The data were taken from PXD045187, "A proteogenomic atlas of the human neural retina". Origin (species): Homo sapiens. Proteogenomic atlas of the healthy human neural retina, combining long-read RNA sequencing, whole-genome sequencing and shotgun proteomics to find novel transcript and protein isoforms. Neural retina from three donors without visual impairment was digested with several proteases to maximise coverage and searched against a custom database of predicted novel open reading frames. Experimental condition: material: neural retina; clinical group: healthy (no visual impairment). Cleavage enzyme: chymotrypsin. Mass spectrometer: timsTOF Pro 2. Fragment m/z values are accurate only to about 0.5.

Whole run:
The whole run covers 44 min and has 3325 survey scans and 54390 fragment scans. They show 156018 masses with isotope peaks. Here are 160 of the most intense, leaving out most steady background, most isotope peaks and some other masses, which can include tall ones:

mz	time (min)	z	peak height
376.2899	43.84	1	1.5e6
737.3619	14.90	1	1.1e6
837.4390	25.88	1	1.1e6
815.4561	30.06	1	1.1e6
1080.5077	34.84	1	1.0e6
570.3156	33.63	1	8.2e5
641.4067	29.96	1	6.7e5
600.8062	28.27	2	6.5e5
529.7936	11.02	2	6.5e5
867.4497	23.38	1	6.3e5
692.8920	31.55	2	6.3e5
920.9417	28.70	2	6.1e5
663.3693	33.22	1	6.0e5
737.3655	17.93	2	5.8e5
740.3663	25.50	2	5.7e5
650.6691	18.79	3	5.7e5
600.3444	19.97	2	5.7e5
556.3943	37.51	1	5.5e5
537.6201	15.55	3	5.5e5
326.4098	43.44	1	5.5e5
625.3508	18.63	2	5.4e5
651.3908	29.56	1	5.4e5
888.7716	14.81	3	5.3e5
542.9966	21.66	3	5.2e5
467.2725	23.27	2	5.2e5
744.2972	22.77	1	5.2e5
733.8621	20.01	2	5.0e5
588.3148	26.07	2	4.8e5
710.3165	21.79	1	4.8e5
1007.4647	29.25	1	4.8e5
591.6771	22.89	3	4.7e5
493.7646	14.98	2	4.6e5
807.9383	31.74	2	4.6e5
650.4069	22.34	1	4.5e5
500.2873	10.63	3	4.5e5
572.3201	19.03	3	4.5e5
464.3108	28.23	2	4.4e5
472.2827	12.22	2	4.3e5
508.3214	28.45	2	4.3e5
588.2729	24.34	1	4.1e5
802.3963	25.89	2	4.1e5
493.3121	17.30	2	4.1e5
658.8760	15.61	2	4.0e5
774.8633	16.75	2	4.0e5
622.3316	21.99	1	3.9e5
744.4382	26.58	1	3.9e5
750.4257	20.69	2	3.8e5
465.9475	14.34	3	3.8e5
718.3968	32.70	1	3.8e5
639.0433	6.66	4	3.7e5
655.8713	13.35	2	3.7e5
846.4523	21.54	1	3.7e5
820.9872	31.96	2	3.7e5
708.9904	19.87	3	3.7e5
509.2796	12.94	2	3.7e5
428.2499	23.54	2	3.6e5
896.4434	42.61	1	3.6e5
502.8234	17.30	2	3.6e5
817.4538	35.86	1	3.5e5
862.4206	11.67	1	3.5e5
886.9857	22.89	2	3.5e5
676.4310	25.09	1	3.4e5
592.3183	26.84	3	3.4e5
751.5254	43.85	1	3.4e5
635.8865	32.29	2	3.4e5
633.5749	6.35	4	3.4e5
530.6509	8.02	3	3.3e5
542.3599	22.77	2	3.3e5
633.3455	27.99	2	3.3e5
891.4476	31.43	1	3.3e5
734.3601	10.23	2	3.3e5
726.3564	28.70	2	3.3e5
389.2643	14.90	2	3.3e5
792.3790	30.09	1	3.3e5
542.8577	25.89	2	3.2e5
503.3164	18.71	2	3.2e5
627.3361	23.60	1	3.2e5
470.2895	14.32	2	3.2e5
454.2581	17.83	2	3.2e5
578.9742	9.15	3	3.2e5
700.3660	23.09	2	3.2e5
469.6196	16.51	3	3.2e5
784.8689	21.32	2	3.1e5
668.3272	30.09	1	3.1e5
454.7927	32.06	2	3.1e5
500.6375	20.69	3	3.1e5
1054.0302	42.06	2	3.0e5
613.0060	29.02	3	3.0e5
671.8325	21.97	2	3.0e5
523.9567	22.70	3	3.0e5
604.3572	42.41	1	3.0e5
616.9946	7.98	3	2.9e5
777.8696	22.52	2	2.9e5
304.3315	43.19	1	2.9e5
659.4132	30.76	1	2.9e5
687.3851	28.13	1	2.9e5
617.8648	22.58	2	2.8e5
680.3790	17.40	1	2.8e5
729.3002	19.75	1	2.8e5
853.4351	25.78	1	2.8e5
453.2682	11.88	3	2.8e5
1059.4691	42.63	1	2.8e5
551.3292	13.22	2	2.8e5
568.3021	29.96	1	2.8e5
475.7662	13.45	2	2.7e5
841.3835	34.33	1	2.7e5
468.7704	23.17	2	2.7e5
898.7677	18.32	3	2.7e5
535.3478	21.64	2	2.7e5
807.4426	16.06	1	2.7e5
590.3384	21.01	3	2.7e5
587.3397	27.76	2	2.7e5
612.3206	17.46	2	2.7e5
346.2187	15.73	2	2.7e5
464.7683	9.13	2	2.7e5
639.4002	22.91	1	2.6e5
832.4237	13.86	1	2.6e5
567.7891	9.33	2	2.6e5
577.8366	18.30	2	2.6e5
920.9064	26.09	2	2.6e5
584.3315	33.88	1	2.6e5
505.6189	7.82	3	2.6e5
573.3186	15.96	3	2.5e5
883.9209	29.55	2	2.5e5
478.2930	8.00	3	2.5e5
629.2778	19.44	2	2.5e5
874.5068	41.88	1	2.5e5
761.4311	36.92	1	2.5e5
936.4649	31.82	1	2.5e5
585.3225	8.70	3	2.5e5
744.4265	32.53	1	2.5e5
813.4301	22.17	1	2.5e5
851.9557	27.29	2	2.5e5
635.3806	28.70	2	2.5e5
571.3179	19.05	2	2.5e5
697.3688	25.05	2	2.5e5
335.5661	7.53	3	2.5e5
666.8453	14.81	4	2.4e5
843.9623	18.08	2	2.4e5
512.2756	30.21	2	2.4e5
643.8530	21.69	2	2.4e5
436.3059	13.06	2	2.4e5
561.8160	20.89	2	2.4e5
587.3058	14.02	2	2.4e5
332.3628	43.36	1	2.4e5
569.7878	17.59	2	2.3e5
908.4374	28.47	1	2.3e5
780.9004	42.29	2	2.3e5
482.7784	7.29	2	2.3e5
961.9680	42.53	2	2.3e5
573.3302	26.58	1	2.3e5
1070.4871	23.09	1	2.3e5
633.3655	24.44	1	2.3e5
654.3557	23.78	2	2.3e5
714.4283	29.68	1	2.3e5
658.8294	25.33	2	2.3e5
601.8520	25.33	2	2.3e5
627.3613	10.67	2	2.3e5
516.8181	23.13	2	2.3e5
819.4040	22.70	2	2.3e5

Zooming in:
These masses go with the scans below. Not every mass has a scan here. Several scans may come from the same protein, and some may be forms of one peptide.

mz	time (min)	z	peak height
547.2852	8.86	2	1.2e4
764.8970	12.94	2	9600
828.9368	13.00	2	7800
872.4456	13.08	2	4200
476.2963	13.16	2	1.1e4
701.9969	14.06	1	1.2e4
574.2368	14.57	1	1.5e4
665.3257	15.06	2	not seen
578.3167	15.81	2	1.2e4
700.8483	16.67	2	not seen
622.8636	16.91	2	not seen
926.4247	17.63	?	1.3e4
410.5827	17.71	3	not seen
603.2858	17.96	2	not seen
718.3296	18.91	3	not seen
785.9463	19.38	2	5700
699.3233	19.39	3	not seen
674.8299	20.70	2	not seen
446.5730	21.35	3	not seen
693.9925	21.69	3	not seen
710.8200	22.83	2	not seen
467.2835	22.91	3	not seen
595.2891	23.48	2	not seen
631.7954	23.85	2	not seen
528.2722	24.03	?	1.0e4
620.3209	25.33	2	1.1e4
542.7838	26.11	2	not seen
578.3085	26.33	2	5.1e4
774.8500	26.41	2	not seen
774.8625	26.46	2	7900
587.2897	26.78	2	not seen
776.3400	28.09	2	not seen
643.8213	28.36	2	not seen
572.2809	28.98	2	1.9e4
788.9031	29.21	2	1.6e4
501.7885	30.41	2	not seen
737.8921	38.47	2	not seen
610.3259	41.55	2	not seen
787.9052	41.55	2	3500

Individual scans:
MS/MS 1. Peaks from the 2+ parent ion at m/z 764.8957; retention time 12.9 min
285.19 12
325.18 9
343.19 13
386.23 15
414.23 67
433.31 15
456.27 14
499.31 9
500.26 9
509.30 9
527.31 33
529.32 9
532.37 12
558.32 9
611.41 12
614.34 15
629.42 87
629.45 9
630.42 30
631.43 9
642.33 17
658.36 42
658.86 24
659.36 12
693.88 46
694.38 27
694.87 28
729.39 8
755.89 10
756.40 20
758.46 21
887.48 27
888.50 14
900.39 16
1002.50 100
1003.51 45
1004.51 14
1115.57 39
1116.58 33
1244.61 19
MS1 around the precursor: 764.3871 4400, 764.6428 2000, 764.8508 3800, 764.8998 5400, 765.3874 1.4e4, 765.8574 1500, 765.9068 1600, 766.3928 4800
Putative peptide: AAAAEIDEEPVSKAK - very strong
Protein: Nascent polypeptide-associated complex subunit alpha (NACA, Q13765)
Fragment assignments: 433.31 (y(4)), 532.37 (y(5)), 629.42 (y(6)), 758.46 (y(7)), 887.48 (y(8)), 1002.50 (y(9)), 1115.57 (y(10)), 558.32 (y(10)^2), 1244.61 (y(11)), 658.36 (y(12)^2), 693.88 (y(13)^2), 729.39 (y(14)^2), 285.19 (b(4)), 414.23 (b(5)), 527.31 (b(6)), 642.33 (b(7)), 900.39 (b(9)), 611.41 (y(6)-H2O), 509.30 (b(6)-H2O), 386.23 (a(5)), 499.31 (a(6)), 755.89 (precursor-H2O^2), 888.50 (y(8) M+1), 1003.51 (y(9) M+1), 1116.58 (y(10) M+1)

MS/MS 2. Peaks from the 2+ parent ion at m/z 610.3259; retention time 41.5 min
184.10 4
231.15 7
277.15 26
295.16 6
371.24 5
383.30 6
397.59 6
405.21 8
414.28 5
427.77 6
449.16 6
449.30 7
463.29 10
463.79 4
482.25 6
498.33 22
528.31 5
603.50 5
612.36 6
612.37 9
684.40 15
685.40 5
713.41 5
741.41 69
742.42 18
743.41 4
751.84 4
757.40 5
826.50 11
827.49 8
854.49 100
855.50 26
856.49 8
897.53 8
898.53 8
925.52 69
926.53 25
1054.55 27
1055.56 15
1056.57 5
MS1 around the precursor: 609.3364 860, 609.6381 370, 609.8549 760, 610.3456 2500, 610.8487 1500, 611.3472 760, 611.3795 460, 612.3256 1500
Putative peptide: RLIDWGLAEF - very strong
Protein: Casein kinase II subunit alpha (CSNK2A1, P68400) (or a close relative)
Fragment assignments: 295.16 (y(2)), 383.30 (b(3)), 498.33 (b(4)), 684.40 (b(5)), 741.41 (b(6)), 371.24 (b(6)^2), 854.49 (b(7)), 427.77 (b(7)^2), 925.52 (b(8)), 463.29 (b(8)^2), 1054.55 (b(9)), 277.15 (y(2)-H2O), 713.41 (a(6)), 826.50 (a(7)), 897.53 (a(8)), 685.40 (b(5) M+1), 742.42 (b(6) M+1), 855.50 (b(7) M+1), 926.53 (b(8) M+1), 1055.56 (b(9) M+1)

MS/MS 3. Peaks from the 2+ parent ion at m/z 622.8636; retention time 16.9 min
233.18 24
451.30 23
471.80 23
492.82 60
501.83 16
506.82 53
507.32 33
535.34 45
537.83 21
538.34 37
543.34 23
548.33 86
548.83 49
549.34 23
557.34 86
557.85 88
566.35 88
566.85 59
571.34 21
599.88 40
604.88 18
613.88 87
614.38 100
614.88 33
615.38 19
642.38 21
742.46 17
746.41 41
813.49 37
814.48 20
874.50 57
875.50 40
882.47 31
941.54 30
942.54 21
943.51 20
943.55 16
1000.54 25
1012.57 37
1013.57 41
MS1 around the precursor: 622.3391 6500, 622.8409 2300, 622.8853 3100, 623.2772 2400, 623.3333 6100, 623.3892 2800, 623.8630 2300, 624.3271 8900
Putative peptide: LGSLKDKAQATL - very strong
Protein: Complexin-3 (CPLX3, Q8WVH0)
Fragment assignments: 233.18 (y(2)), 746.41 (y(7)), 874.50 (y(8)), 537.83 (y(10)^2), 566.35 (y(11)^2), 742.46 (b(7)), 813.49 (b(8)), 941.54 (b(9)), 1012.57 (b(10)), 506.82 (b(10)^2), 557.34 (b(11)^2 or y(11)-H2O^2), 613.88 (precursor-H2O^2), 814.48 (b(8) M+1), 875.50 (y(8) M+1), 942.54 (b(9) M+1)

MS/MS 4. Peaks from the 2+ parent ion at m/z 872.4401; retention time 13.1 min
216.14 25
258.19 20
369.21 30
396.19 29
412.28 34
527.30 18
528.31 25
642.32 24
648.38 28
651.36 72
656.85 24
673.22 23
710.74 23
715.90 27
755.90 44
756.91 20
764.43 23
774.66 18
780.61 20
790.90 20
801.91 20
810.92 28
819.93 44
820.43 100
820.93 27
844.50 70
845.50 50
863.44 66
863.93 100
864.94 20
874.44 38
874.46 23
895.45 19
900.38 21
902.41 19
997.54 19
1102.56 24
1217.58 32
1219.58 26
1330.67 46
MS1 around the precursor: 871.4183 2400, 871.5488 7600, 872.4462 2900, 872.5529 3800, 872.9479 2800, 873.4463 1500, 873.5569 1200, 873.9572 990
Relative to scan 1, the neutral mass is about 215.09 Da heavier. Recurring here: scan 1's b(6), b(7) and b(9). Moved by the same mass: that scan's y(4) to 648.38 (y(6) here), y(6) to 844.50 (y(8) here), y(8) to 1102.56 (y(10) here), y(9) to 1217.58 (y(11) here), y(10) to 1330.67 (y(12) here).
Putative peptide: AAAAEIDEEPVSKAKQS - very strong
Protein: Nascent polypeptide-associated complex subunit alpha (NACA, Q13765)
Fragment assignments: 648.38 (y(6)), 844.50 (y(8)), 1102.56 (y(10)), 1217.58 (y(11)), 1330.67 (y(12)), 527.30 (b(6)), 642.32 (b(7)), 900.38 (b(9)), 997.54 (b(10)), 755.90 (b(15)^2), 819.93 (b(16)^2), 216.14 (y(2)-H2O), 396.19 (b(5)-H2O), 863.44 (precursor-H2O^2)

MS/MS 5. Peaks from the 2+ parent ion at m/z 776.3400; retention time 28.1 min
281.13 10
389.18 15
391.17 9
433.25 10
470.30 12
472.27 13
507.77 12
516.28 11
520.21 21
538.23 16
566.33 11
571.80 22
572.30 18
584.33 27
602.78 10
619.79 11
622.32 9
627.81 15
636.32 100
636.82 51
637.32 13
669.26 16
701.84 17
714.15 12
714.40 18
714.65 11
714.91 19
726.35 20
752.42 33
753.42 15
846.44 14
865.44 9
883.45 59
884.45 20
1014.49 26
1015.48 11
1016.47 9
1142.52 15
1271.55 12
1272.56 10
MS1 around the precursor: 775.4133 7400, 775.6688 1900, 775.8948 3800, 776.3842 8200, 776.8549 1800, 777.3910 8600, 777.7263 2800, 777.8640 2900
Putative peptide: ELARNPAMMQEMM - moderate / EIARNPAMMQEMM - very weak
I/L variants: identical fragment masses.
Protein: Ubiquilin-1 (UBQLN1, Q9UMX0) (or a close relative)
Fragment assignments, assuming the first: 281.13 (y(2)), 538.23 (y(4)), 669.26 (y(5)), 619.79 (y(10)^2), 470.30 (b(4)), 584.33 (b(5)), 752.42 (b(7)), 883.45 (b(8)), 1014.49 (b(9)), 507.77 (b(9)^2), 1142.52 (b(10)), 571.80 (b(10)^2), 1271.55 (b(11)), 636.32 (b(11)^2), 701.84 (b(12)^2), 520.21 (y(4)-H2O), 566.33 (b(5)-H2O), 865.44 (b(8)-H2O), 753.42 (b(7) M+1), 884.45 (b(8) M+1), 1015.48 (b(9) M+1), 1272.56 (b(11) M+1)

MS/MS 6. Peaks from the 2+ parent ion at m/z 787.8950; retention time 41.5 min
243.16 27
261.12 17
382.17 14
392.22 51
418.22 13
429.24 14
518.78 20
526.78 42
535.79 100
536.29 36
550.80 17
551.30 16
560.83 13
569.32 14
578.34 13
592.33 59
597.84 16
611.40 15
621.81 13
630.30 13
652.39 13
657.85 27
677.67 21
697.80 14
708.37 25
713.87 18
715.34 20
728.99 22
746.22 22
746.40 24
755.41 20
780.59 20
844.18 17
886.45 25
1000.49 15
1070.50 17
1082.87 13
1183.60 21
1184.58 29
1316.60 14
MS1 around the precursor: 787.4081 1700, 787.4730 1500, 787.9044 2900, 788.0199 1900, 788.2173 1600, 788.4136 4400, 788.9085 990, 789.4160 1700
Putative peptide: KNNSNDIVNAIMEL - moderate
Protein: Nascent polypeptide-associated complex subunit alpha (NACA, Q13765) (or a close relative), if the peptide is right
Fragment assignments: 261.12 (y(2)), 392.22 (y(3)), 243.16 (b(2)), 1070.50 (b(10)), 535.79 (b(10)^2), 1183.60 (b(11)), 592.33 (b(11)^2), 1000.49 (y(9)-NH3), 526.78 (b(10)-H2O^2)

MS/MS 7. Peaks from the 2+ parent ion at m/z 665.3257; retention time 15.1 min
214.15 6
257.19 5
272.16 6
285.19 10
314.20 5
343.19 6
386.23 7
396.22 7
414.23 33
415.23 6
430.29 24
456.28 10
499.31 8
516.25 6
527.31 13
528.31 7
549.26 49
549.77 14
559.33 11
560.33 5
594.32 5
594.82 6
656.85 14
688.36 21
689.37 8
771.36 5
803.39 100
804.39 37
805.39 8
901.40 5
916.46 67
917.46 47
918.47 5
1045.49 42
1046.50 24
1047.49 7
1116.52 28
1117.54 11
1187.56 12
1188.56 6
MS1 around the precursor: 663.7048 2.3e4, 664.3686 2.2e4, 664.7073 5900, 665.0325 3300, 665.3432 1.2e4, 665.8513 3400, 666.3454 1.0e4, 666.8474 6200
Compared with scan 1, the neutral mass is about 199.14 Da lighter. Shared peaks include scan 1's b(4), b(5) and b(6). Shifted by that mass: scan 1's y(6) to 430.29 (y(4) here), y(7) to 559.33 (y(5) here), y(8) to 688.36 (y(6) here), y(9) to 803.39 (y(7) here), y(10) to 916.46 (y(8) here).
Putative peptide: AAAAEIDEEPVSK - very strong
Protein: Nascent polypeptide-associated complex subunit alpha (NACA, Q13765)
Fragment assignments: 430.29 (y(4)), 559.33 (y(5)), 688.36 (y(6)), 803.39 (y(7)), 916.46 (y(8)), 1045.49 (y(9)), 1116.52 (y(10)), 1187.56 (y(11)), 594.32 (y(11)^2), 214.15 (b(3)), 285.19 (b(4)), 414.23 (b(5)), 527.31 (b(6)), 771.36 (b(8)), 549.77 (y(10)-H2O^2), 396.22 (b(5)-H2O), 257.19 (a(4)), 386.23 (a(5)), 499.31 (a(6)), 415.23 (b(5) M+1), 560.33 (y(5) M+1), 689.37 (y(6) M+1), 804.39 (y(7) M+1), 917.46 (y(8) M+1), 1046.50 (y(9) M+1), 1117.54 (y(10) M+1), 1188.56 (y(11) M+1)

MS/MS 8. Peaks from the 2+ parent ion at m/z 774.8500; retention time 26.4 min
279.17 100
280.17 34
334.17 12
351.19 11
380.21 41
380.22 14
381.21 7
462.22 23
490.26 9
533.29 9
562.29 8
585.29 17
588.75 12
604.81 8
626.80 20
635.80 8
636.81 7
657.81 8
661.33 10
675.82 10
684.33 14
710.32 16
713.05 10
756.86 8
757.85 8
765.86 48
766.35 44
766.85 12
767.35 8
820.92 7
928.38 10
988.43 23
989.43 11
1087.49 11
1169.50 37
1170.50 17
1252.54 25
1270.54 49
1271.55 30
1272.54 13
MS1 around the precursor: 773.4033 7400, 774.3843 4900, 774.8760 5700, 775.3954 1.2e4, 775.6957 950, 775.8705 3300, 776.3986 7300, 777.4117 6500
Putative peptide: AFDQVDDHLQTPY - very strong
Protein: GSK3B-interacting protein (GSKIP, Q9P0R6)
Fragment assignments: 279.17 (y(2)), 380.21 (y(3)), 988.43 (y(8)), 1087.49 (y(9)), 334.17 (b(3)), 462.22 (b(4)), 928.38 (b(8)), 1169.50 (b(10)), 585.29 (b(10)^2), 1270.54 (b(11)), 635.80 (b(11)^2), 684.33 (b(12)^2), 490.26 (y(4)-H2O), 1252.54 (b(11)-H2O), 533.29 (a(5)), 765.86 (precursor-H2O^2), 989.43 (y(8) M+1), 1170.50 (b(10) M+1), 1271.55 (b(11) M+1)

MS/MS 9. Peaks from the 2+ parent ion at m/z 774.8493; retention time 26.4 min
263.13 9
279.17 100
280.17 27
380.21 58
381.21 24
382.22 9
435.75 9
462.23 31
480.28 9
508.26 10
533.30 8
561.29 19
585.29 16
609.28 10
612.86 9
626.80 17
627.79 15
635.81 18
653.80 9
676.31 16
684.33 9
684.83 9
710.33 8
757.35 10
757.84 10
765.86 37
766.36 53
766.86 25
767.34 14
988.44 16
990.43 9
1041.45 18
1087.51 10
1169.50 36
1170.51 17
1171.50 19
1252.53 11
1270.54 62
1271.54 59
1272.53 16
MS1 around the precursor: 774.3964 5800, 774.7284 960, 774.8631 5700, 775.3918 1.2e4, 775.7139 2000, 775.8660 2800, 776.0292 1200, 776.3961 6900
The same precursor as scan 8 and at about the same time. Shared peaks include scan 8's b(10)^2, b(11), b(11)^2, b(12)^2, y(2), y(3), y(8) and y(9).
Putative peptide: AFDQVDDHLQTPY - very strong
Protein: GSK3B-interacting protein (GSKIP, Q9P0R6)
Fragment assignments: 279.17 (y(2)), 380.21 (y(3)), 508.26 (y(4)), 988.44 (y(8)), 1087.51 (y(9)), 462.23 (b(4)), 561.29 (b(5)), 676.31 (b(6)), 1041.45 (b(9)), 1169.50 (b(10)), 585.29 (b(10)^2), 1270.54 (b(11)), 635.81 (b(11)^2), 684.33 (b(12)^2), 1252.53 (b(11)-H2O), 533.30 (a(5)), 765.86 (precursor-H2O^2), 1170.51 (b(10) M+1), 1271.54 (b(11) M+1)

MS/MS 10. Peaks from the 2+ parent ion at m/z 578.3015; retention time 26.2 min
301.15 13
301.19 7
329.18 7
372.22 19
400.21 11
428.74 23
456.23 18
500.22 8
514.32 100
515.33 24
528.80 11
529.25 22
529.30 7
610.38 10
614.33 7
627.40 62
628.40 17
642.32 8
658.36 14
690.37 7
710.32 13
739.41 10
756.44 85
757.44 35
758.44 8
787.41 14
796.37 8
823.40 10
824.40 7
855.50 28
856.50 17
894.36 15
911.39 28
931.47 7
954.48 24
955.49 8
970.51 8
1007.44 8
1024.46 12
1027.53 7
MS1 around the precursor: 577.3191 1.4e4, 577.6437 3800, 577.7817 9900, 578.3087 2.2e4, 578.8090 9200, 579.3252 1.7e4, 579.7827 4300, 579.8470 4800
Putative peptide: AGGDVELPREL - very strong
Protein: Complexin-3 (CPLX3, Q8WVH0)
Fragment assignments: 514.32 (y(4)), 627.40 (y(5)), 756.44 (y(6)), 855.50 (y(7)), 428.74 (y(7)^2), 970.51 (y(8)), 1027.53 (y(9)), 301.15 (b(4)), 400.21 (b(5)), 529.25 (b(6)), 642.32 (b(7)), 739.41 (b(8)), 1024.46 (b(10)), 610.38 (y(5)-NH3), 1007.44 (b(10)-NH3), 372.22 (a(5)), 614.33 (a(7)), 515.33 (y(4) M+1), 628.40 (y(5) M+1), 757.44 (y(6) M+1), 856.50 (y(7) M+1)

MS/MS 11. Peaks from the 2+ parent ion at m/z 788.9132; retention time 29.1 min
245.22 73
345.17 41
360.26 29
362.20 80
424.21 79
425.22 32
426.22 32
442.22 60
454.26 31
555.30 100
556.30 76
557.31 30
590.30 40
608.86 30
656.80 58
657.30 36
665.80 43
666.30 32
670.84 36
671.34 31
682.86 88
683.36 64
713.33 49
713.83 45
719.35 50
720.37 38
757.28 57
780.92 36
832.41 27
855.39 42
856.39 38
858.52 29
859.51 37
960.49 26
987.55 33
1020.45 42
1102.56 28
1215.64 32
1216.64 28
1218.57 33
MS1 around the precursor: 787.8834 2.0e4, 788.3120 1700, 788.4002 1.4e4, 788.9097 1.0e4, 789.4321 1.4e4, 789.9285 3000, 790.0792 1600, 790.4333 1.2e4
Putative peptide: IVFGEAKIEDLSQQ - very strong
Protein: Nascent polypeptide-associated complex subunit alpha (NACA, Q13765)
Fragment assignments: 362.20 (y(3)), 590.30 (y(5)), 719.35 (y(6)), 832.41 (y(7)), 960.49 (y(8)), 682.86 (y(12)^2), 360.26 (b(3)), 858.52 (b(8)), 987.55 (b(9)), 1102.56 (b(10)), 1215.64 (b(11)), 1216.64 (b(11) M+1)

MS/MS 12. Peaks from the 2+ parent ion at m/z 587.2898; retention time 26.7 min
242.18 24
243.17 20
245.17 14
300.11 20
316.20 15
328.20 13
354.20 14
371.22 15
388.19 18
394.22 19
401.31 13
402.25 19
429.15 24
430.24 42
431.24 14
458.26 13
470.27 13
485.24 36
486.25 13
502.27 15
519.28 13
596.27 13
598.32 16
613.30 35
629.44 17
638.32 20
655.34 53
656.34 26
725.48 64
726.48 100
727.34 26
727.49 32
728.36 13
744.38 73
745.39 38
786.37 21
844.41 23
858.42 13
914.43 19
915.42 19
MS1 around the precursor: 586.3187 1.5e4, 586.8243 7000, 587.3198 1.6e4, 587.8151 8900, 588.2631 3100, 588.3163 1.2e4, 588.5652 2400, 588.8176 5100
Putative peptide: IMANPQMQQL - very strong
Protein: Ubiquilin-1 (UBQLN1, Q9UMX0) (or a close relative)
Fragment assignments: 388.19 (y(3)), 519.28 (y(4)), 744.38 (y(6)), 858.42 (y(7)), 245.17 (b(2)), 316.20 (b(3)), 430.24 (b(4)), 655.34 (b(6)), 786.37 (b(7)), 914.43 (b(8)), 242.18 (y(2)-H2O), 371.22 (y(3)-NH3), 502.27 (y(4)-NH3), 638.32 (b(6)-NH3), 402.25 (a(4)), 431.24 (b(4) M+1), 656.34 (b(6) M+1), 745.39 (y(6) M+1)

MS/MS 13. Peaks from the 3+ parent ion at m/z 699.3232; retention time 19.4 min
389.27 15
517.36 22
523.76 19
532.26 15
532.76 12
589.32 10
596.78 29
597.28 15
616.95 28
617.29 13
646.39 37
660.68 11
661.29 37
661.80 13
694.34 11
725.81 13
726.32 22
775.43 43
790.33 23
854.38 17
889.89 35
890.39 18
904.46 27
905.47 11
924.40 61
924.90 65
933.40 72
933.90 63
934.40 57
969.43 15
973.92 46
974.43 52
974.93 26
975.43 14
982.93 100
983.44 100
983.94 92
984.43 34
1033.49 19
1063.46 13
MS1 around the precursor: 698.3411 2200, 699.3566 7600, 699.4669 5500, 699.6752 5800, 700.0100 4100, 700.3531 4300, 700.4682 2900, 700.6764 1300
Putative peptide: AKM[+15.9949]IEEDTEEEEEKASVL - very strong
Protein: Complexin-3 (CPLX3, Q8WVH0)
Fragment assignments: 389.27 (y(4)), 517.36 (y(5)), 646.39 (y(6)), 775.43 (y(7)), 904.46 (y(8)), 1033.49 (y(9)), 589.32 (b(5)), 1063.46 (b(9)), 532.26 (b(9)^2), 596.78 (b(10)^2), 661.29 (b(11)^2), 725.81 (b(12)^2), 790.33 (b(13)^2), 854.38 (b(14)^2), 889.89 (b(15)^2), 933.40 (b(16)^2), 982.93 (b(17)^2), 924.40 (b(16)-H2O^2), 973.92 (b(17)-H2O^2), 905.47 (y(8) M+1)

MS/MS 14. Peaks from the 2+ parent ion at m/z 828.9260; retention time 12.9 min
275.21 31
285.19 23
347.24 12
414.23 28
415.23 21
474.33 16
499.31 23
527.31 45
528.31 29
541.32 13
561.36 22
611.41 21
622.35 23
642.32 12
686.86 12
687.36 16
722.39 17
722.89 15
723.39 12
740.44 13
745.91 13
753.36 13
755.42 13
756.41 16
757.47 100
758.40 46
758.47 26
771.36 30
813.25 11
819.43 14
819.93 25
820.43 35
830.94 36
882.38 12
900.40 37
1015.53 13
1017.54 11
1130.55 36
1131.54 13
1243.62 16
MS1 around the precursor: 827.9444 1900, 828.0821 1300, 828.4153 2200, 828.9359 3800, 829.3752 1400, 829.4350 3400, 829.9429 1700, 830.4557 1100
Compared with scan 4, the neutral mass is about 87.03 Da lighter. The peaks in common include that scan's b(6), b(7) and b(9). Shifted by that mass: scan 4's y(6) to 561.36 (y(5) here), y(8) to 757.47 (y(7) here), y(10) to 1015.53 (y(9) here), y(11) to 1130.55 (y(10) here), y(12) to 1243.62 (y(11) here).
Putative peptide: AAAAEIDEEPVSKAKQ - very strong
Protein: Nascent polypeptide-associated complex subunit alpha (NACA, Q13765)
Fragment assignments: 275.21 (y(2)), 474.33 (y(4)), 561.36 (y(5)), 757.47 (y(7)), 1015.53 (y(9)), 1130.55 (y(10)), 1243.62 (y(11)), 622.35 (y(11)^2), 686.86 (y(12)^2), 722.39 (y(13)^2), 285.19 (b(4)), 414.23 (b(5)), 527.31 (b(6)), 642.32 (b(7)), 771.36 (b(8)), 900.40 (b(9)), 740.44 (y(7)-NH3), 753.36 (b(8)-H2O), 882.38 (b(9)-H2O), 499.31 (a(6)), 819.93 (precursor-H2O^2), 758.40 (y(7) M+1), 1131.54 (y(10) M+1)

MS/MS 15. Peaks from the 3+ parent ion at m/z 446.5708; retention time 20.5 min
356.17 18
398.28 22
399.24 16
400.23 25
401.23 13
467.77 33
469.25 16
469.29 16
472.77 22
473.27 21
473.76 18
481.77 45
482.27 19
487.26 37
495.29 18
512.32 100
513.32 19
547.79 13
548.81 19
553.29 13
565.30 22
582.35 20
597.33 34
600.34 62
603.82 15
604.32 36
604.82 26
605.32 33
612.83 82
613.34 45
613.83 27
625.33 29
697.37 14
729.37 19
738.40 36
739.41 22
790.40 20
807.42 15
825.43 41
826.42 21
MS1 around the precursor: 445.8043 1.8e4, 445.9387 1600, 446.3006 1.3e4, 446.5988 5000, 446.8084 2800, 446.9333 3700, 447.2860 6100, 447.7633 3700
Putative peptide: IQRNPEISHML - very strong
Protein: Ubiquilin-1 (UBQLN1, Q9UMX0)
Fragment assignments: 400.23 (y(3)), 487.26 (y(4)), 600.34 (y(5)), 729.37 (y(6)), 548.81 (y(9)^2), 612.83 (y(10)^2), 398.28 (b(3)), 512.32 (b(4)), 738.40 (b(6)), 469.25 (y(4)-H2O), 495.29 (b(4)-NH3), 603.82 (b(10)^2 or y(10)-H2O^2), 513.32 (b(4) M+1), 739.41 (b(6) M+1)

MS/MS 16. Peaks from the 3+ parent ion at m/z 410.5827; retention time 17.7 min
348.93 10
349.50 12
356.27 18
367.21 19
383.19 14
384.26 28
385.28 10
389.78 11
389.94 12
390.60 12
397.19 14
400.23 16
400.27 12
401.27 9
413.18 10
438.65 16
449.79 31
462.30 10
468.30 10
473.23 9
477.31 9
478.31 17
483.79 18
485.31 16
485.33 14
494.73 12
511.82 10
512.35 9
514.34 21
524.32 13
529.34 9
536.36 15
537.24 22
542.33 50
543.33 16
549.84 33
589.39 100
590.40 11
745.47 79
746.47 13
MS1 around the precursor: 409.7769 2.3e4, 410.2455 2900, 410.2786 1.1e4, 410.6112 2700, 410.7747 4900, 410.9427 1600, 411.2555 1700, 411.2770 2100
Putative peptide: RQVTGVTRVTI - very strong
Protein: Nascent polypeptide-associated complex subunit alpha (NACA, Q13765)
Fragment assignments: 589.39 (y(5)), 745.47 (y(7)), 473.23 (y(9)^2), 384.26 (b(3)), 485.31 (b(4)), 542.33 (b(5)), 449.79 (b(8)^2), 549.84 (b(10)^2), 468.30 (b(4)-NH3), 524.32 (b(5)-H2O), 356.27 (a(3)), 367.21 (b(3)-NH3 or b(10)^3), 385.28 (b(3) M+1), 543.33 (b(5) M+1), 590.40 (y(5) M+1), 746.47 (y(7) M+1)

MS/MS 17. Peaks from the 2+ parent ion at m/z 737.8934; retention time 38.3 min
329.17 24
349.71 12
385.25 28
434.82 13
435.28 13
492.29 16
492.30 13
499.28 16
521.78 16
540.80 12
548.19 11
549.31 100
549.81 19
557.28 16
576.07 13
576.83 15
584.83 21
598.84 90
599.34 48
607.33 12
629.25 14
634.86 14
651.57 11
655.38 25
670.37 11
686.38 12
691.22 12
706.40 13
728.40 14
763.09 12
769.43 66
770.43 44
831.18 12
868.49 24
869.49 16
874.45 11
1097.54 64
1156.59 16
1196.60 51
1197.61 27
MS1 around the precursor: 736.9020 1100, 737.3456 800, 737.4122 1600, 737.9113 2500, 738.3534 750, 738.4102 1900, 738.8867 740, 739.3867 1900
Putative peptide: RLEAEAVVNDVLF - very strong
Protein: GSK3B-interacting protein (GSKIP, Q9P0R6)
Fragment assignments: 607.33 (y(5)), 706.40 (y(6)), 599.34 (b(5)), 670.37 (b(6)), 769.43 (b(7)), 385.25 (b(7)^2), 868.49 (b(8)), 434.82 (b(8)^2), 1097.54 (b(10)), 549.31 (b(10)^2), 1196.60 (b(11)), 598.84 (b(11)^2), 655.38 (b(12)^2), 869.49 (b(8) M+1), 1197.61 (b(11) M+1)

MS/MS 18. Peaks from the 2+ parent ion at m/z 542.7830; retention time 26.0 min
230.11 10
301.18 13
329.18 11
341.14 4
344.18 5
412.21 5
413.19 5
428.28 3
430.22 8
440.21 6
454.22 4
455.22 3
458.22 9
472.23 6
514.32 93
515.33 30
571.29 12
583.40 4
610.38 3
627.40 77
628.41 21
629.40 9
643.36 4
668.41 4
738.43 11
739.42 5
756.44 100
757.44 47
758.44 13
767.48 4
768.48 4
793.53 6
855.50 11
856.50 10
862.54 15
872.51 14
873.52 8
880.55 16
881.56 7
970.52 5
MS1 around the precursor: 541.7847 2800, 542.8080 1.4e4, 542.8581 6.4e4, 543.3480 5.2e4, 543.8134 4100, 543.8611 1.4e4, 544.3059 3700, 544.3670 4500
Against scan 10, this peptide measures about 71.04 Da lighter. The peaks in common include scan 10's y(4), y(5), y(6), y(7), y(7)^2 and y(8). Moved by the same mass: scan 10's b(4) to 230.11 (b(3) here), b(5) to 329.18 (b(4) here), b(6) to 458.22 (b(5) here), b(7) to 571.29 (b(6) here), b(8) to 668.41 (b(7) here).
Putative peptide: GGDVELPREL - very strong
Protein: Complexin-3 (CPLX3, Q8WVH0)
Fragment assignments: 514.32 (y(4)), 627.40 (y(5)), 756.44 (y(6)), 855.50 (y(7)), 428.28 (y(7)^2), 970.52 (y(8)), 230.11 (b(3)), 329.18 (b(4)), 458.22 (b(5)), 571.29 (b(6)), 668.41 (b(7)), 610.38 (y(5)-NH3), 738.43 (y(6)-H2O), 440.21 (b(5)-H2O), 301.18 (a(4)), 430.22 (a(5)), 515.33 (y(4) M+1), 628.41 (y(5) M+1), 757.44 (y(6) M+1)

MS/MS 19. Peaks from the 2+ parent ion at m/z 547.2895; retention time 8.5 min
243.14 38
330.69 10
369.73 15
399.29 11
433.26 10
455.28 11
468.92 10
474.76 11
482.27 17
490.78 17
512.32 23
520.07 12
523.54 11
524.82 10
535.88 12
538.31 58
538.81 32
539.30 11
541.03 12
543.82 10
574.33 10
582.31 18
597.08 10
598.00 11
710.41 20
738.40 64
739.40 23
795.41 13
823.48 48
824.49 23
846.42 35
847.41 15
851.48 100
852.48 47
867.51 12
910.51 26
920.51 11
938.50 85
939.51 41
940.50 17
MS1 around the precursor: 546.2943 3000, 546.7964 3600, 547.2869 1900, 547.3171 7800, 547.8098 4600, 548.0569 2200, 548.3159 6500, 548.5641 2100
Compared with scan 15, this peptide measures about 244.13 Da lighter. Shared peaks include that scan's b(4) and b(6). Moved by the same mass, divided by the ion's charge: scan 15's y(4) to 243.14 (y(2) here), y(10)^2 to 490.78 (y(8)^2 here).
Putative peptide: IQRNPEISH - very strong
Protein: Ubiquilin-1 (UBQLN1, Q9UMX0) (or a close relative)
Fragment assignments: 243.14 (y(2)), 582.31 (y(5)), 852.48 (y(7)), 490.78 (y(8)^2), 512.32 (b(4)), 738.40 (b(6)), 369.73 (b(6)^2), 851.48 (b(7)), 938.50 (b(8)), 920.51 (b(8)-H2O), 710.41 (a(6)), 910.51 (a(8)), 538.31 (precursor-H2O^2), 739.40 (b(6) M+1), 939.51 (b(8) M+1)

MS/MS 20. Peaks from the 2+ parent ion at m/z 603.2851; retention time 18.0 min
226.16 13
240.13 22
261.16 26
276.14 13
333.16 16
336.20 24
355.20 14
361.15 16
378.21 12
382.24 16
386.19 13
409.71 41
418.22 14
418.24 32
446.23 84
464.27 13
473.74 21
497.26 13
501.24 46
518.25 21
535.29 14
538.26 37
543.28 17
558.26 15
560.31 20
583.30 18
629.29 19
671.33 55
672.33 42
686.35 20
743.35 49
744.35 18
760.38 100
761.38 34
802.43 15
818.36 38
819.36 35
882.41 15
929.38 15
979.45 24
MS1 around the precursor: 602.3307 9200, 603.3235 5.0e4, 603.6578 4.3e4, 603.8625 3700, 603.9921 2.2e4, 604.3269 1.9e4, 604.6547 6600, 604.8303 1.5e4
Putative peptide: IM[+15.9949]ANPQM[+15.9949]QQL - very strong
Protein: Ubiquilin-1 (UBQLN1, Q9UMX0) (or a close relative)
Fragment assignments: 535.29 (y(4)), 760.38 (y(6)), 261.16 (b(2)), 446.23 (b(4)), 543.28 (b(5)), 671.33 (b(6)), 818.36 (b(7)), 518.25 (y(4)-NH3), 743.35 (y(6)-NH3), 929.38 (b(8)-NH3), 418.24 (a(4)), 744.35 (y(6)-NH3 M+1), 761.38 (y(6) M+1)

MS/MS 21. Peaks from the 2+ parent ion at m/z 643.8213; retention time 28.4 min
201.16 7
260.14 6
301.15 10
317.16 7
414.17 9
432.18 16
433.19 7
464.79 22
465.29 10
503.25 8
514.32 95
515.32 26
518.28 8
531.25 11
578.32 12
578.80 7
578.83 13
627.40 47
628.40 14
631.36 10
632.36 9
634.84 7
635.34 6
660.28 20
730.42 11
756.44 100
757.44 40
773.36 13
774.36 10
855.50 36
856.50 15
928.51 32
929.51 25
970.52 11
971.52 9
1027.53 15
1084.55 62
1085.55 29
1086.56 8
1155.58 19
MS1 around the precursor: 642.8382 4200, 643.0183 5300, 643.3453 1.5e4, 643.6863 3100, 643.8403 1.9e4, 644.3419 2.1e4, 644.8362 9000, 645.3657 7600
Against scan 10, this peptide measures about 131.04 Da heavier. Recurring here: scan 10's y(4), y(5), y(6), y(7), y(8) and y(9). Moved by the same mass: scan 10's b(4) to 432.18 (b(5) here), b(5) to 531.25 (b(6) here), b(6) to 660.28 (b(7) here), b(7) to 773.36 (b(8) here).
Putative peptide: MAGGDVELPREL - very strong
Protein: Complexin-3 (CPLX3, Q8WVH0)
Fragment assignments: 514.32 (y(4)), 627.40 (y(5)), 756.44 (y(6)), 855.50 (y(7)), 970.52 (y(8)), 1027.53 (y(9)), 1084.55 (y(10)), 260.14 (b(3)), 317.16 (b(4)), 432.18 (b(5)), 531.25 (b(6)), 660.28 (b(7)), 773.36 (b(8)), 414.17 (b(5)-H2O), 503.25 (a(6)), 578.32 (y(11)^2 or b(11)^2), 1155.58 (y(11) or b(11)), 634.84 (precursor-H2O^2), 515.32 (y(4) M+1), 628.40 (y(5) M+1), 757.44 (y(6) M+1), 856.50 (y(7) M+1), 971.52 (y(8) M+1), 1085.55 (y(10) M+1)

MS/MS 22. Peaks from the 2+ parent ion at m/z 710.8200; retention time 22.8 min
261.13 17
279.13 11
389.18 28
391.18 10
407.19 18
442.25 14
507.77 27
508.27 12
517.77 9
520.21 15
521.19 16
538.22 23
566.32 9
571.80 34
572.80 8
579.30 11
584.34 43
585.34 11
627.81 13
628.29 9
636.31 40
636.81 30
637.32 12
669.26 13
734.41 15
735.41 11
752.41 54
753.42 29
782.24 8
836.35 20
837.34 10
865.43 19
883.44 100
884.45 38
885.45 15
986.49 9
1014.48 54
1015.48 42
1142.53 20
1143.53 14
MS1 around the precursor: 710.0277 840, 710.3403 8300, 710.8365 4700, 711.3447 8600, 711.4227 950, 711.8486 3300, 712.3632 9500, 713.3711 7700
Putative peptide: ELARNPAMMQEM - moderate / EIARNPAMMQEM - very weak
I/L variants: identical fragment masses.
Protein: Ubiquilin-1 (UBQLN1, Q9UMX0) (or a close relative)
Fragment assignments, assuming the first: 279.13 (y(2)), 407.19 (y(3)), 538.22 (y(4)), 669.26 (y(5)), 837.34 (y(7)), 584.34 (b(5)), 752.41 (b(7)), 883.44 (b(8)), 1014.48 (b(9)), 507.77 (b(9)^2), 1142.53 (b(10)), 571.80 (b(10)^2), 636.31 (b(11)^2), 261.13 (y(2)-H2O), 389.18 (y(3)-H2O), 520.21 (y(4)-H2O), 521.19 (y(4)-NH3), 566.32 (b(5)-H2O), 734.41 (b(7)-H2O), 865.43 (b(8)-H2O), 442.25 (a(4)), 986.49 (a(9)), 585.34 (b(5) M+1), 753.42 (b(7) M+1), 884.45 (b(8) M+1), 1015.48 (b(9) M+1), 1143.53 (b(10) M+1)

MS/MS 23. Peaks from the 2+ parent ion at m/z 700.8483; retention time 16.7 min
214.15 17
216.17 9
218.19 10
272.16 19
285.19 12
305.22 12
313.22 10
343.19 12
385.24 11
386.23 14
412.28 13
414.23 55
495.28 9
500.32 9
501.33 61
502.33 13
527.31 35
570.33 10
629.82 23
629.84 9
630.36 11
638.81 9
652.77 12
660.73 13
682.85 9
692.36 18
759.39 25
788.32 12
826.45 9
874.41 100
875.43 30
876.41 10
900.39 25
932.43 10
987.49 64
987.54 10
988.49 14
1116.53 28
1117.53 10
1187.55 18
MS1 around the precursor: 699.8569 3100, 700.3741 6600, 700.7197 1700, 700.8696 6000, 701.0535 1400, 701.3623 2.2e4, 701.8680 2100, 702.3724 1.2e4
Compared with scan 7, the neutral mass is about 71.05 Da heavier. Recurring here: that scan's b(3), b(4), b(5) and b(6). Moved by the same mass: scan 7's y(4) to 501.33 (y(5) here), y(5) to 630.36 (y(6) here), y(6) to 759.39 (y(7) here), y(7) to 874.41 (y(8) here), y(8) to 987.49 (y(9) here).
Putative peptide: AAAAEIDEEPVSKA - very strong
Protein: Nascent polypeptide-associated complex subunit alpha (NACA, Q13765)
Fragment assignments: 218.19 (y(2)), 305.22 (y(3)), 501.33 (y(5)), 630.36 (y(6)), 759.39 (y(7)), 874.41 (y(8)), 987.49 (y(9)), 1116.53 (y(10)), 1187.55 (y(11)), 629.82 (y(12)^2), 214.15 (b(3)), 285.19 (b(4)), 414.23 (b(5)), 527.31 (b(6)), 900.39 (b(9)), 386.23 (a(5) or y(4)-H2O), 502.33 (y(5) M+1), 875.43 (y(8) M+1), 1117.53 (y(10) M+1)

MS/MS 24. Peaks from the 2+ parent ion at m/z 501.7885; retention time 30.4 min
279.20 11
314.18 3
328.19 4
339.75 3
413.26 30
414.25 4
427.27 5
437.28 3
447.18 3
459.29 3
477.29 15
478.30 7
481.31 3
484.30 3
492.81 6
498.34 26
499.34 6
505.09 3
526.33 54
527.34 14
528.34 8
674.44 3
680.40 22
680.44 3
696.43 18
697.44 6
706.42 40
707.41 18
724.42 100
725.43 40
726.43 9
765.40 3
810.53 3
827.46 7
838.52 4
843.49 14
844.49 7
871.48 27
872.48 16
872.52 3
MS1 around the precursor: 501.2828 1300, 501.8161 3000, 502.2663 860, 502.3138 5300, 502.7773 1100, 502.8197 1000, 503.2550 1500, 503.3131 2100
Putative peptide: RQQLPTFL - very strong
Protein: Ubiquilin-1 (UBQLN1, Q9UMX0) (or a close relative)
Fragment assignments: 279.20 (y(2)), 477.29 (y(4)), 413.26 (b(3)), 526.33 (b(4)), 724.42 (b(6)), 871.48 (b(7)), 459.29 (y(4)-H2O), 706.42 (b(6)-H2O), 498.34 (a(4)), 696.43 (a(6)), 843.49 (a(7)), 492.81 (precursor-H2O^2), 414.25 (b(3) M+1), 527.34 (b(4) M+1), 725.43 (b(6) M+1), 872.48 (b(7) M+1)

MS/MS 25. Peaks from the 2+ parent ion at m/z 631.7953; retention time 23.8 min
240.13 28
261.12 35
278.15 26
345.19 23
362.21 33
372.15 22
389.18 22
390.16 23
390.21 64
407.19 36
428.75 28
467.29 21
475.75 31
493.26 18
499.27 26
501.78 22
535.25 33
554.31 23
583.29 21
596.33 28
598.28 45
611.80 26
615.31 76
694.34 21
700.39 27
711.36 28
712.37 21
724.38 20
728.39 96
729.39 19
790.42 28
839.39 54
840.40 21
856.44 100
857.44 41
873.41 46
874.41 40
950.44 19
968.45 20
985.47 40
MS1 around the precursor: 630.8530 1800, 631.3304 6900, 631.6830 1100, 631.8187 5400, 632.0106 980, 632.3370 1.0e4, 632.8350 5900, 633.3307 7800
Putative peptide: FAGNPQLQEQM - very strong
Protein: Ubiquilin-1 (UBQLN1, Q9UMX0)
Fragment assignments: 278.15 (y(2)), 407.19 (y(3)), 535.25 (y(4)), 873.41 (y(7)), 390.21 (b(4)), 615.31 (b(6)), 728.39 (b(7)), 856.44 (b(8)), 985.47 (b(9)), 261.12 (y(2)-NH3), 389.18 (y(3)-H2O), 372.15 (b(4)-H2O), 598.28 (b(6)-NH3), 711.36 (b(7)-NH3), 839.39 (b(8)-NH3), 968.45 (b(9)-NH3), 362.21 (a(4)), 700.39 (a(7)), 729.39 (b(7) M+1), 840.40 (b(8)-NH3 M+1), 857.44 (b(8) M+1)

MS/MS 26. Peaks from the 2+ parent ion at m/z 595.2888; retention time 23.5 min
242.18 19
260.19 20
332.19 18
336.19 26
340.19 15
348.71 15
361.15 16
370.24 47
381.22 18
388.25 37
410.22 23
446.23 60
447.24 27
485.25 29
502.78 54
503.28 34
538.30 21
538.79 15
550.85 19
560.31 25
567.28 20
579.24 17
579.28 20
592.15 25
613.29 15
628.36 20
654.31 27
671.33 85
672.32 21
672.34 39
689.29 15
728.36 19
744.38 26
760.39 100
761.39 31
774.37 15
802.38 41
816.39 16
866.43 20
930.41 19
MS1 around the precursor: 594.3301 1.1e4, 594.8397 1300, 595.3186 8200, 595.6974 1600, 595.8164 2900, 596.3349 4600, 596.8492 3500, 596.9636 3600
Against scan 20, this peptide measures about 15.99 Da lighter. Recurring here: that scan's b(4) and b(6). Moved by the same mass: scan 20's b(7) to 802.38, y(6) to 744.38.
Putative peptide: IM[+15.9949]ANPQMQQL - very strong
Protein: Ubiquilin-1 (UBQLN1, Q9UMX0) (or a close relative)
Fragment assignments: 260.19 (y(2)), 388.25 (y(3)), 744.38 (y(6)), 332.19 (b(3)), 446.23 (b(4)), 671.33 (b(6)), 802.38 (b(7)), 930.41 (b(8)), 242.18 (y(2)-H2O), 370.24 (y(3)-H2O), 654.31 (b(6)-NH3), 774.37 (a(7)), 672.32 (b(6) M+1)

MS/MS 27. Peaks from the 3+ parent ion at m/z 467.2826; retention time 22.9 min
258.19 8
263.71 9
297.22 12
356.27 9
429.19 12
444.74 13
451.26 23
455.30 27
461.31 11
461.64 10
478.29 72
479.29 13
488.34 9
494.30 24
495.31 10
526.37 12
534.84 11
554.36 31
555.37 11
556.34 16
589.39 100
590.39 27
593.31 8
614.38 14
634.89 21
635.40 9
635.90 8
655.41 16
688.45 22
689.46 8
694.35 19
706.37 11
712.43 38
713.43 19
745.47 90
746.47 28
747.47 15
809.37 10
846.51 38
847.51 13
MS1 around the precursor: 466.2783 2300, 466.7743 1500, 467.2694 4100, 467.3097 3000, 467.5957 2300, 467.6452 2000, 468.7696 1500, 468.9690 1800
Relative to scan 16, this peptide measures about 170.10 Da heavier. The peaks in common include scan 16's y(5) and y(7). Shifted by that mass, divided by the ion's charge: that scan's b(3) to 554.36 (b(5) here), b(4) to 655.41 (b(6) here), b(5) to 712.43 (b(7) here), b(8)^2 to 534.84 (b(10)^2 here), b(10)^2 to 634.89 (b(12)^2 here).
Putative peptide: GLRQVTGVTRVTI - very strong
Protein: Nascent polypeptide-associated complex subunit alpha (NACA, Q13765)
Fragment assignments: 488.34 (y(4)), 589.39 (y(5)), 688.45 (y(6)), 745.47 (y(7)), 846.51 (y(8)), 455.30 (b(4)), 554.36 (b(5)), 655.41 (b(6)), 712.43 (b(7)), 534.84 (b(10)^2), 634.89 (b(12)^2), 461.31 (precursor-H2O^3), 555.37 (b(5) M+1), 590.39 (y(5) M+1), 689.46 (y(6) M+1), 713.43 (b(7) M+1), 746.47 (y(7) M+1), 847.51 (y(8) M+1)

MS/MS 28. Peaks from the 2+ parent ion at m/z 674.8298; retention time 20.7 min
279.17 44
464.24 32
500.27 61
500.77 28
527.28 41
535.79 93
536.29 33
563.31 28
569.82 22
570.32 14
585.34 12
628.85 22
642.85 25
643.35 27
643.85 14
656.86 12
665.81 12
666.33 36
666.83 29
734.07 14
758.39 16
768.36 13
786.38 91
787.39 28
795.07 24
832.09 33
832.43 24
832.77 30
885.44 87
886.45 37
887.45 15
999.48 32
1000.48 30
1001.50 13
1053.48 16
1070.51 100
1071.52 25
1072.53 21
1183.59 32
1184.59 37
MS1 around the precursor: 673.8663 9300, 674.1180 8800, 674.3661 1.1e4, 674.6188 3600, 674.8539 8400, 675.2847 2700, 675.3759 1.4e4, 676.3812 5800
Putative peptide: KNNSNDIVNAIM[+15.9949] - strong
Protein: Nascent polypeptide-associated complex subunit alpha (NACA, Q13765) (or a close relative)
Fragment assignments: 279.17 (y(2)), 464.24 (y(4)), 563.31 (y(5)), 786.38 (b(7)), 885.44 (b(8)), 999.48 (b(9)), 500.27 (b(9)^2), 1070.51 (b(10)), 535.79 (b(10)^2), 1183.59 (b(11)), 768.36 (b(7)-H2O), 1053.48 (b(10)-NH3), 758.39 (a(7)), 665.81 (precursor-H2O^2), 787.39 (b(7) M+1), 886.45 (b(8) M+1), 1071.52 (b(10) M+1)

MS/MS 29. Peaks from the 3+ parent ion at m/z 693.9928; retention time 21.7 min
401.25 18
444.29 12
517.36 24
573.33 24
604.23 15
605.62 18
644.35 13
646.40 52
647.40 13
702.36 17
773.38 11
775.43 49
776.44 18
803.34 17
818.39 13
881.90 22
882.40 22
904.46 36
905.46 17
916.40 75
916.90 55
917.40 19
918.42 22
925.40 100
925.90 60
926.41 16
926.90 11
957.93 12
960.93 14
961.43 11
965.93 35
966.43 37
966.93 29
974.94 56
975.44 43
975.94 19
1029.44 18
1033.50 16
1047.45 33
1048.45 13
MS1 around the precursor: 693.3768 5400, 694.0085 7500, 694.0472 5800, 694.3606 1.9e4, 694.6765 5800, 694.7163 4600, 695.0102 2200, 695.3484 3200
Against scan 13, the neutral mass is about 15.99 Da lighter. The peaks in common include that scan's y(5), y(6), y(7), y(8) and y(9). Moved by the same mass, divided by the ion's charge: that scan's b(5) to 573.33, b(9) to 1047.45, b(15)^2 to 881.90, b(16)^2 to 925.40, b(17)^2 to 974.94.
Putative peptide: AKMIEEDTEEEEEKASVL - very strong
Protein: Complexin-3 (CPLX3, Q8WVH0)
Fragment assignments: 517.36 (y(5)), 646.40 (y(6)), 775.43 (y(7)), 904.46 (y(8)), 1033.50 (y(9)), 444.29 (b(4)), 573.33 (b(5)), 702.36 (b(6)), 918.42 (b(8)), 1047.45 (b(9)), 881.90 (b(15)^2), 925.40 (b(16)^2), 974.94 (b(17)^2), 1029.44 (b(9)-H2O), 773.38 (b(13)-H2O^2), 916.40 (b(16)-H2O^2), 965.93 (b(17)-H2O^2), 644.35 (b(11)-H2O^2 or b(17)-H2O^3), 647.40 (y(6) M+1), 776.44 (y(7) M+1), 905.46 (y(8) M+1), 1048.45 (b(9) M+1)

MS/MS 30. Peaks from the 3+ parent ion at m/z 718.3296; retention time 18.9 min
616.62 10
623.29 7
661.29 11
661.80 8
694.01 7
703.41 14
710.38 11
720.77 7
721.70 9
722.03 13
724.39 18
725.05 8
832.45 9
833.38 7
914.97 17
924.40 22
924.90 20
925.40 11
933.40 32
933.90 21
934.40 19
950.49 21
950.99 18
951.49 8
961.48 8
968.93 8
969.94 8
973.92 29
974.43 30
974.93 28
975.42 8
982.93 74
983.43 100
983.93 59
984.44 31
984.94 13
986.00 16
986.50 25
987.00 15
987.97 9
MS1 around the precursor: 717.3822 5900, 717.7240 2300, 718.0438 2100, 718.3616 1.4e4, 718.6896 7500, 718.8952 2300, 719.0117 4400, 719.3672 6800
Compared with scan 13, this peptide measures about 57.02 Da heavier. Shared peaks include that scan's b(16)^2. Shifted by that mass: that scan's y(6) to 703.41 (y(7) here), y(7) to 832.45 (y(8) here), y(8) to 961.48 (y(9) here).
Putative peptide: AKM[+15.9949]IEEDTEEEEEKASVLG - strong
Protein: Complexin-3 (CPLX3, Q8WVH0)
Fragment assignments: 703.41 (y(7)), 832.45 (y(8)), 961.48 (y(9)), 933.40 (b(16)^2), 983.43 (b(17)^2), 661.29 (b(11)^2 or y(12)^2)

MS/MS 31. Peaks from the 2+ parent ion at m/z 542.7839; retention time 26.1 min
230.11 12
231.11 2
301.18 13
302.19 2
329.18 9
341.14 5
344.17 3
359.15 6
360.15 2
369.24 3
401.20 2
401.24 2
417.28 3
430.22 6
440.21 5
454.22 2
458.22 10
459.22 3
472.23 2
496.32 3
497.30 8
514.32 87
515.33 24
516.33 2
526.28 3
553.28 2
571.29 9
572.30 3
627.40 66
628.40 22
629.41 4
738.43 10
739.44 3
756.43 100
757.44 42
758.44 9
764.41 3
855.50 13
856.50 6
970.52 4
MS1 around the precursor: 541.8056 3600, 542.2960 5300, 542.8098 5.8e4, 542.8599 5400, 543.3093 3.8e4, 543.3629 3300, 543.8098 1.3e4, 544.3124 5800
Same precursor as scan 18 and at about the same time. The peaks in common include scan 18's b(4), b(5), b(6), y(4), y(5), y(6), y(7) and y(8).
Putative peptide: GGDVELPREL - very strong
Protein: Complexin-3 (CPLX3, Q8WVH0)
Fragment assignments: 417.28 (y(3)), 514.32 (y(4)), 627.40 (y(5)), 756.43 (y(6)), 855.50 (y(7)), 970.52 (y(8)), 230.11 (b(3)), 329.18 (b(4)), 458.22 (b(5)), 571.29 (b(6)), 496.32 (y(4)-H2O), 497.30 (y(4)-NH3), 738.43 (y(6)-H2O), 440.21 (b(5)-H2O), 553.28 (b(6)-H2O), 301.18 (a(4)), 430.22 (a(5)), 459.22 (b(5) M+1), 515.33 (y(4) M+1), 572.30 (b(6) M+1), 628.40 (y(5) M+1), 757.44 (y(6) M+1), 856.50 (y(7) M+1)

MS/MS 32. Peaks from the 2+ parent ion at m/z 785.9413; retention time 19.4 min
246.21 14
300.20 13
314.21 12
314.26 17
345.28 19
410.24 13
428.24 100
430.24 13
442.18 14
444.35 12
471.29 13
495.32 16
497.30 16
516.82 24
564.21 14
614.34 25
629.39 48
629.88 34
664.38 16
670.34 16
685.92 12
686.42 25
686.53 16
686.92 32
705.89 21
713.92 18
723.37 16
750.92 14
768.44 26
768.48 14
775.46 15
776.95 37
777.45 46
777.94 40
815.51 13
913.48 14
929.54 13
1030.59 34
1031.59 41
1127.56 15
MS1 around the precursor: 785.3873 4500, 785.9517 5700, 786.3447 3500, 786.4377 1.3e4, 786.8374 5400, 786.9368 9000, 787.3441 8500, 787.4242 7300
Putative peptide: EAINITNNEKVVVK - very strong
Protein: Casein kinase II subunit alpha (CSNK2A1, P68400) (or a close relative)
Fragment assignments: 246.21 (y(2)), 345.28 (y(3)), 444.35 (y(4)), 815.51 (y(7)), 929.54 (y(8)), 1030.59 (y(9)), 629.39 (y(11)^2), 685.92 (y(12)^2), 314.26 (b(3)), 428.24 (b(4)), 1127.56 (b(10)), 410.24 (b(4)-H2O), 614.34 (a(6)), 776.95 (precursor-H2O^2)

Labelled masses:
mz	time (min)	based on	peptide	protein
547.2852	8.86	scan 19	IQRNPEISH	UBQLN1 (or a close relative)
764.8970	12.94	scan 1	AAAAEIDEEPVSKAK	NACA
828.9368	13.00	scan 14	AAAAEIDEEPVSKAKQ	NACA
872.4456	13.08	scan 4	AAAAEIDEEPVSKAKQS	NACA
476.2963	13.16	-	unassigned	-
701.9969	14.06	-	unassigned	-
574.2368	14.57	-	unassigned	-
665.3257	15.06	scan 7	AAAAEIDEEPVSK	NACA
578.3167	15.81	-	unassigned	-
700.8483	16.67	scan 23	AAAAEIDEEPVSKA	NACA
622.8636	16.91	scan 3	LGSLKDKAQATL	CPLX3
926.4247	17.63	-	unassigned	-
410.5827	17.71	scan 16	RQVTGVTRVTI	NACA
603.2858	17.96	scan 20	IM[+15.9949]ANPQM[+15.9949]QQL	UBQLN1 (or a close relative)
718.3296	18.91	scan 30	AKM[+15.9949]IEEDTEEEEEKASVLG	CPLX3
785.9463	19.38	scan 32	EAINITNNEKVVVK	CSNK2A1 (or a close relative)
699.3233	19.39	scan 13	AKM[+15.9949]IEEDTEEEEEKASVL	CPLX3
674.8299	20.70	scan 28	KNNSNDIVNAIM[+15.9949]	NACA (or a close relative)
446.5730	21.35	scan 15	IQRNPEISHML	UBQLN1
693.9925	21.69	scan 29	AKMIEEDTEEEEEKASVL	CPLX3
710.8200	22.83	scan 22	ELARNPAMMQEM (I or L uncertain)	UBQLN1 (or a close relative)
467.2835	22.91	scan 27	GLRQVTGVTRVTI	NACA
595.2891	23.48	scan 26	IM[+15.9949]ANPQMQQL	UBQLN1 (or a close relative)
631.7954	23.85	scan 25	FAGNPQLQEQM	UBQLN1
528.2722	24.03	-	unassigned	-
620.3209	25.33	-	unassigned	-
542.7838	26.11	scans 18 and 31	GGDVELPREL	CPLX3
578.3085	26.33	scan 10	AGGDVELPREL	CPLX3
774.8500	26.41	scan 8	AFDQVDDHLQTPY	GSKIP
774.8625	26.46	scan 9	AFDQVDDHLQTPY	GSKIP
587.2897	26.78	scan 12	IMANPQMQQL	UBQLN1 (or a close relative)
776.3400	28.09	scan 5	ELARNPAMMQEMM (I or L uncertain)	UBQLN1 (or a close relative)
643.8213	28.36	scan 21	MAGGDVELPREL	CPLX3
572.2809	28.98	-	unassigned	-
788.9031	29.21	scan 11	IVFGEAKIEDLSQQ	NACA
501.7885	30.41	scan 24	RQQLPTFL	UBQLN1 (or a close relative)
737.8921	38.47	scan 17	RLEAEAVVNDVLF	GSKIP
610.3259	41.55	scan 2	RLIDWGLAEF	CSNK2A1 (or a close relative)
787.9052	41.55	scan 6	KNNSNDIVNAIMEL (uncertain)	NACA (or a close relative), if the peptide is right

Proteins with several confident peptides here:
- Scans 1, 4, 7, 11, 14, 16, 23, 27 and 28: 9 peptides of Nascent polypeptide-associated complex subunit alpha (NACA, Q13765). These scans cover residues 54-70, 84-96, 121-134 and 200-211 of its 215 residues. 1 of the peptides could also come from a close relative. Scan 6 may belong here too.
- Scans 2 and 32: 2 peptides of Casein kinase II subunit alpha (CSNK2A1, P68400). These scans cover residues 55-68 and 172-181 of its 391 residues. Each could also come from a close relative.
- Scans 3, 10, 13, 18, 21, 29, 30 and 31: 6 peptides of Complexin-3 (CPLX3, Q8WVH0). These scans cover residues 94-124 and 134-145 of its 158 residues.
- Scans 5, 12, 15, 19, 20, 22, 24, 25 and 26: 7 peptides of Ubiquilin-1 (UBQLN1, Q9UMX0). These scans cover residues 209-229, 240-252 and 424-442 of its 589 residues. 5 of the peptides could also come from a close relative.
- Scans 8, 9 and 17: 2 peptides of GSK3B-interacting protein (GSKIP, Q9P0R6). These scans cover residues 34-46 and 91-103 of its 139 residues.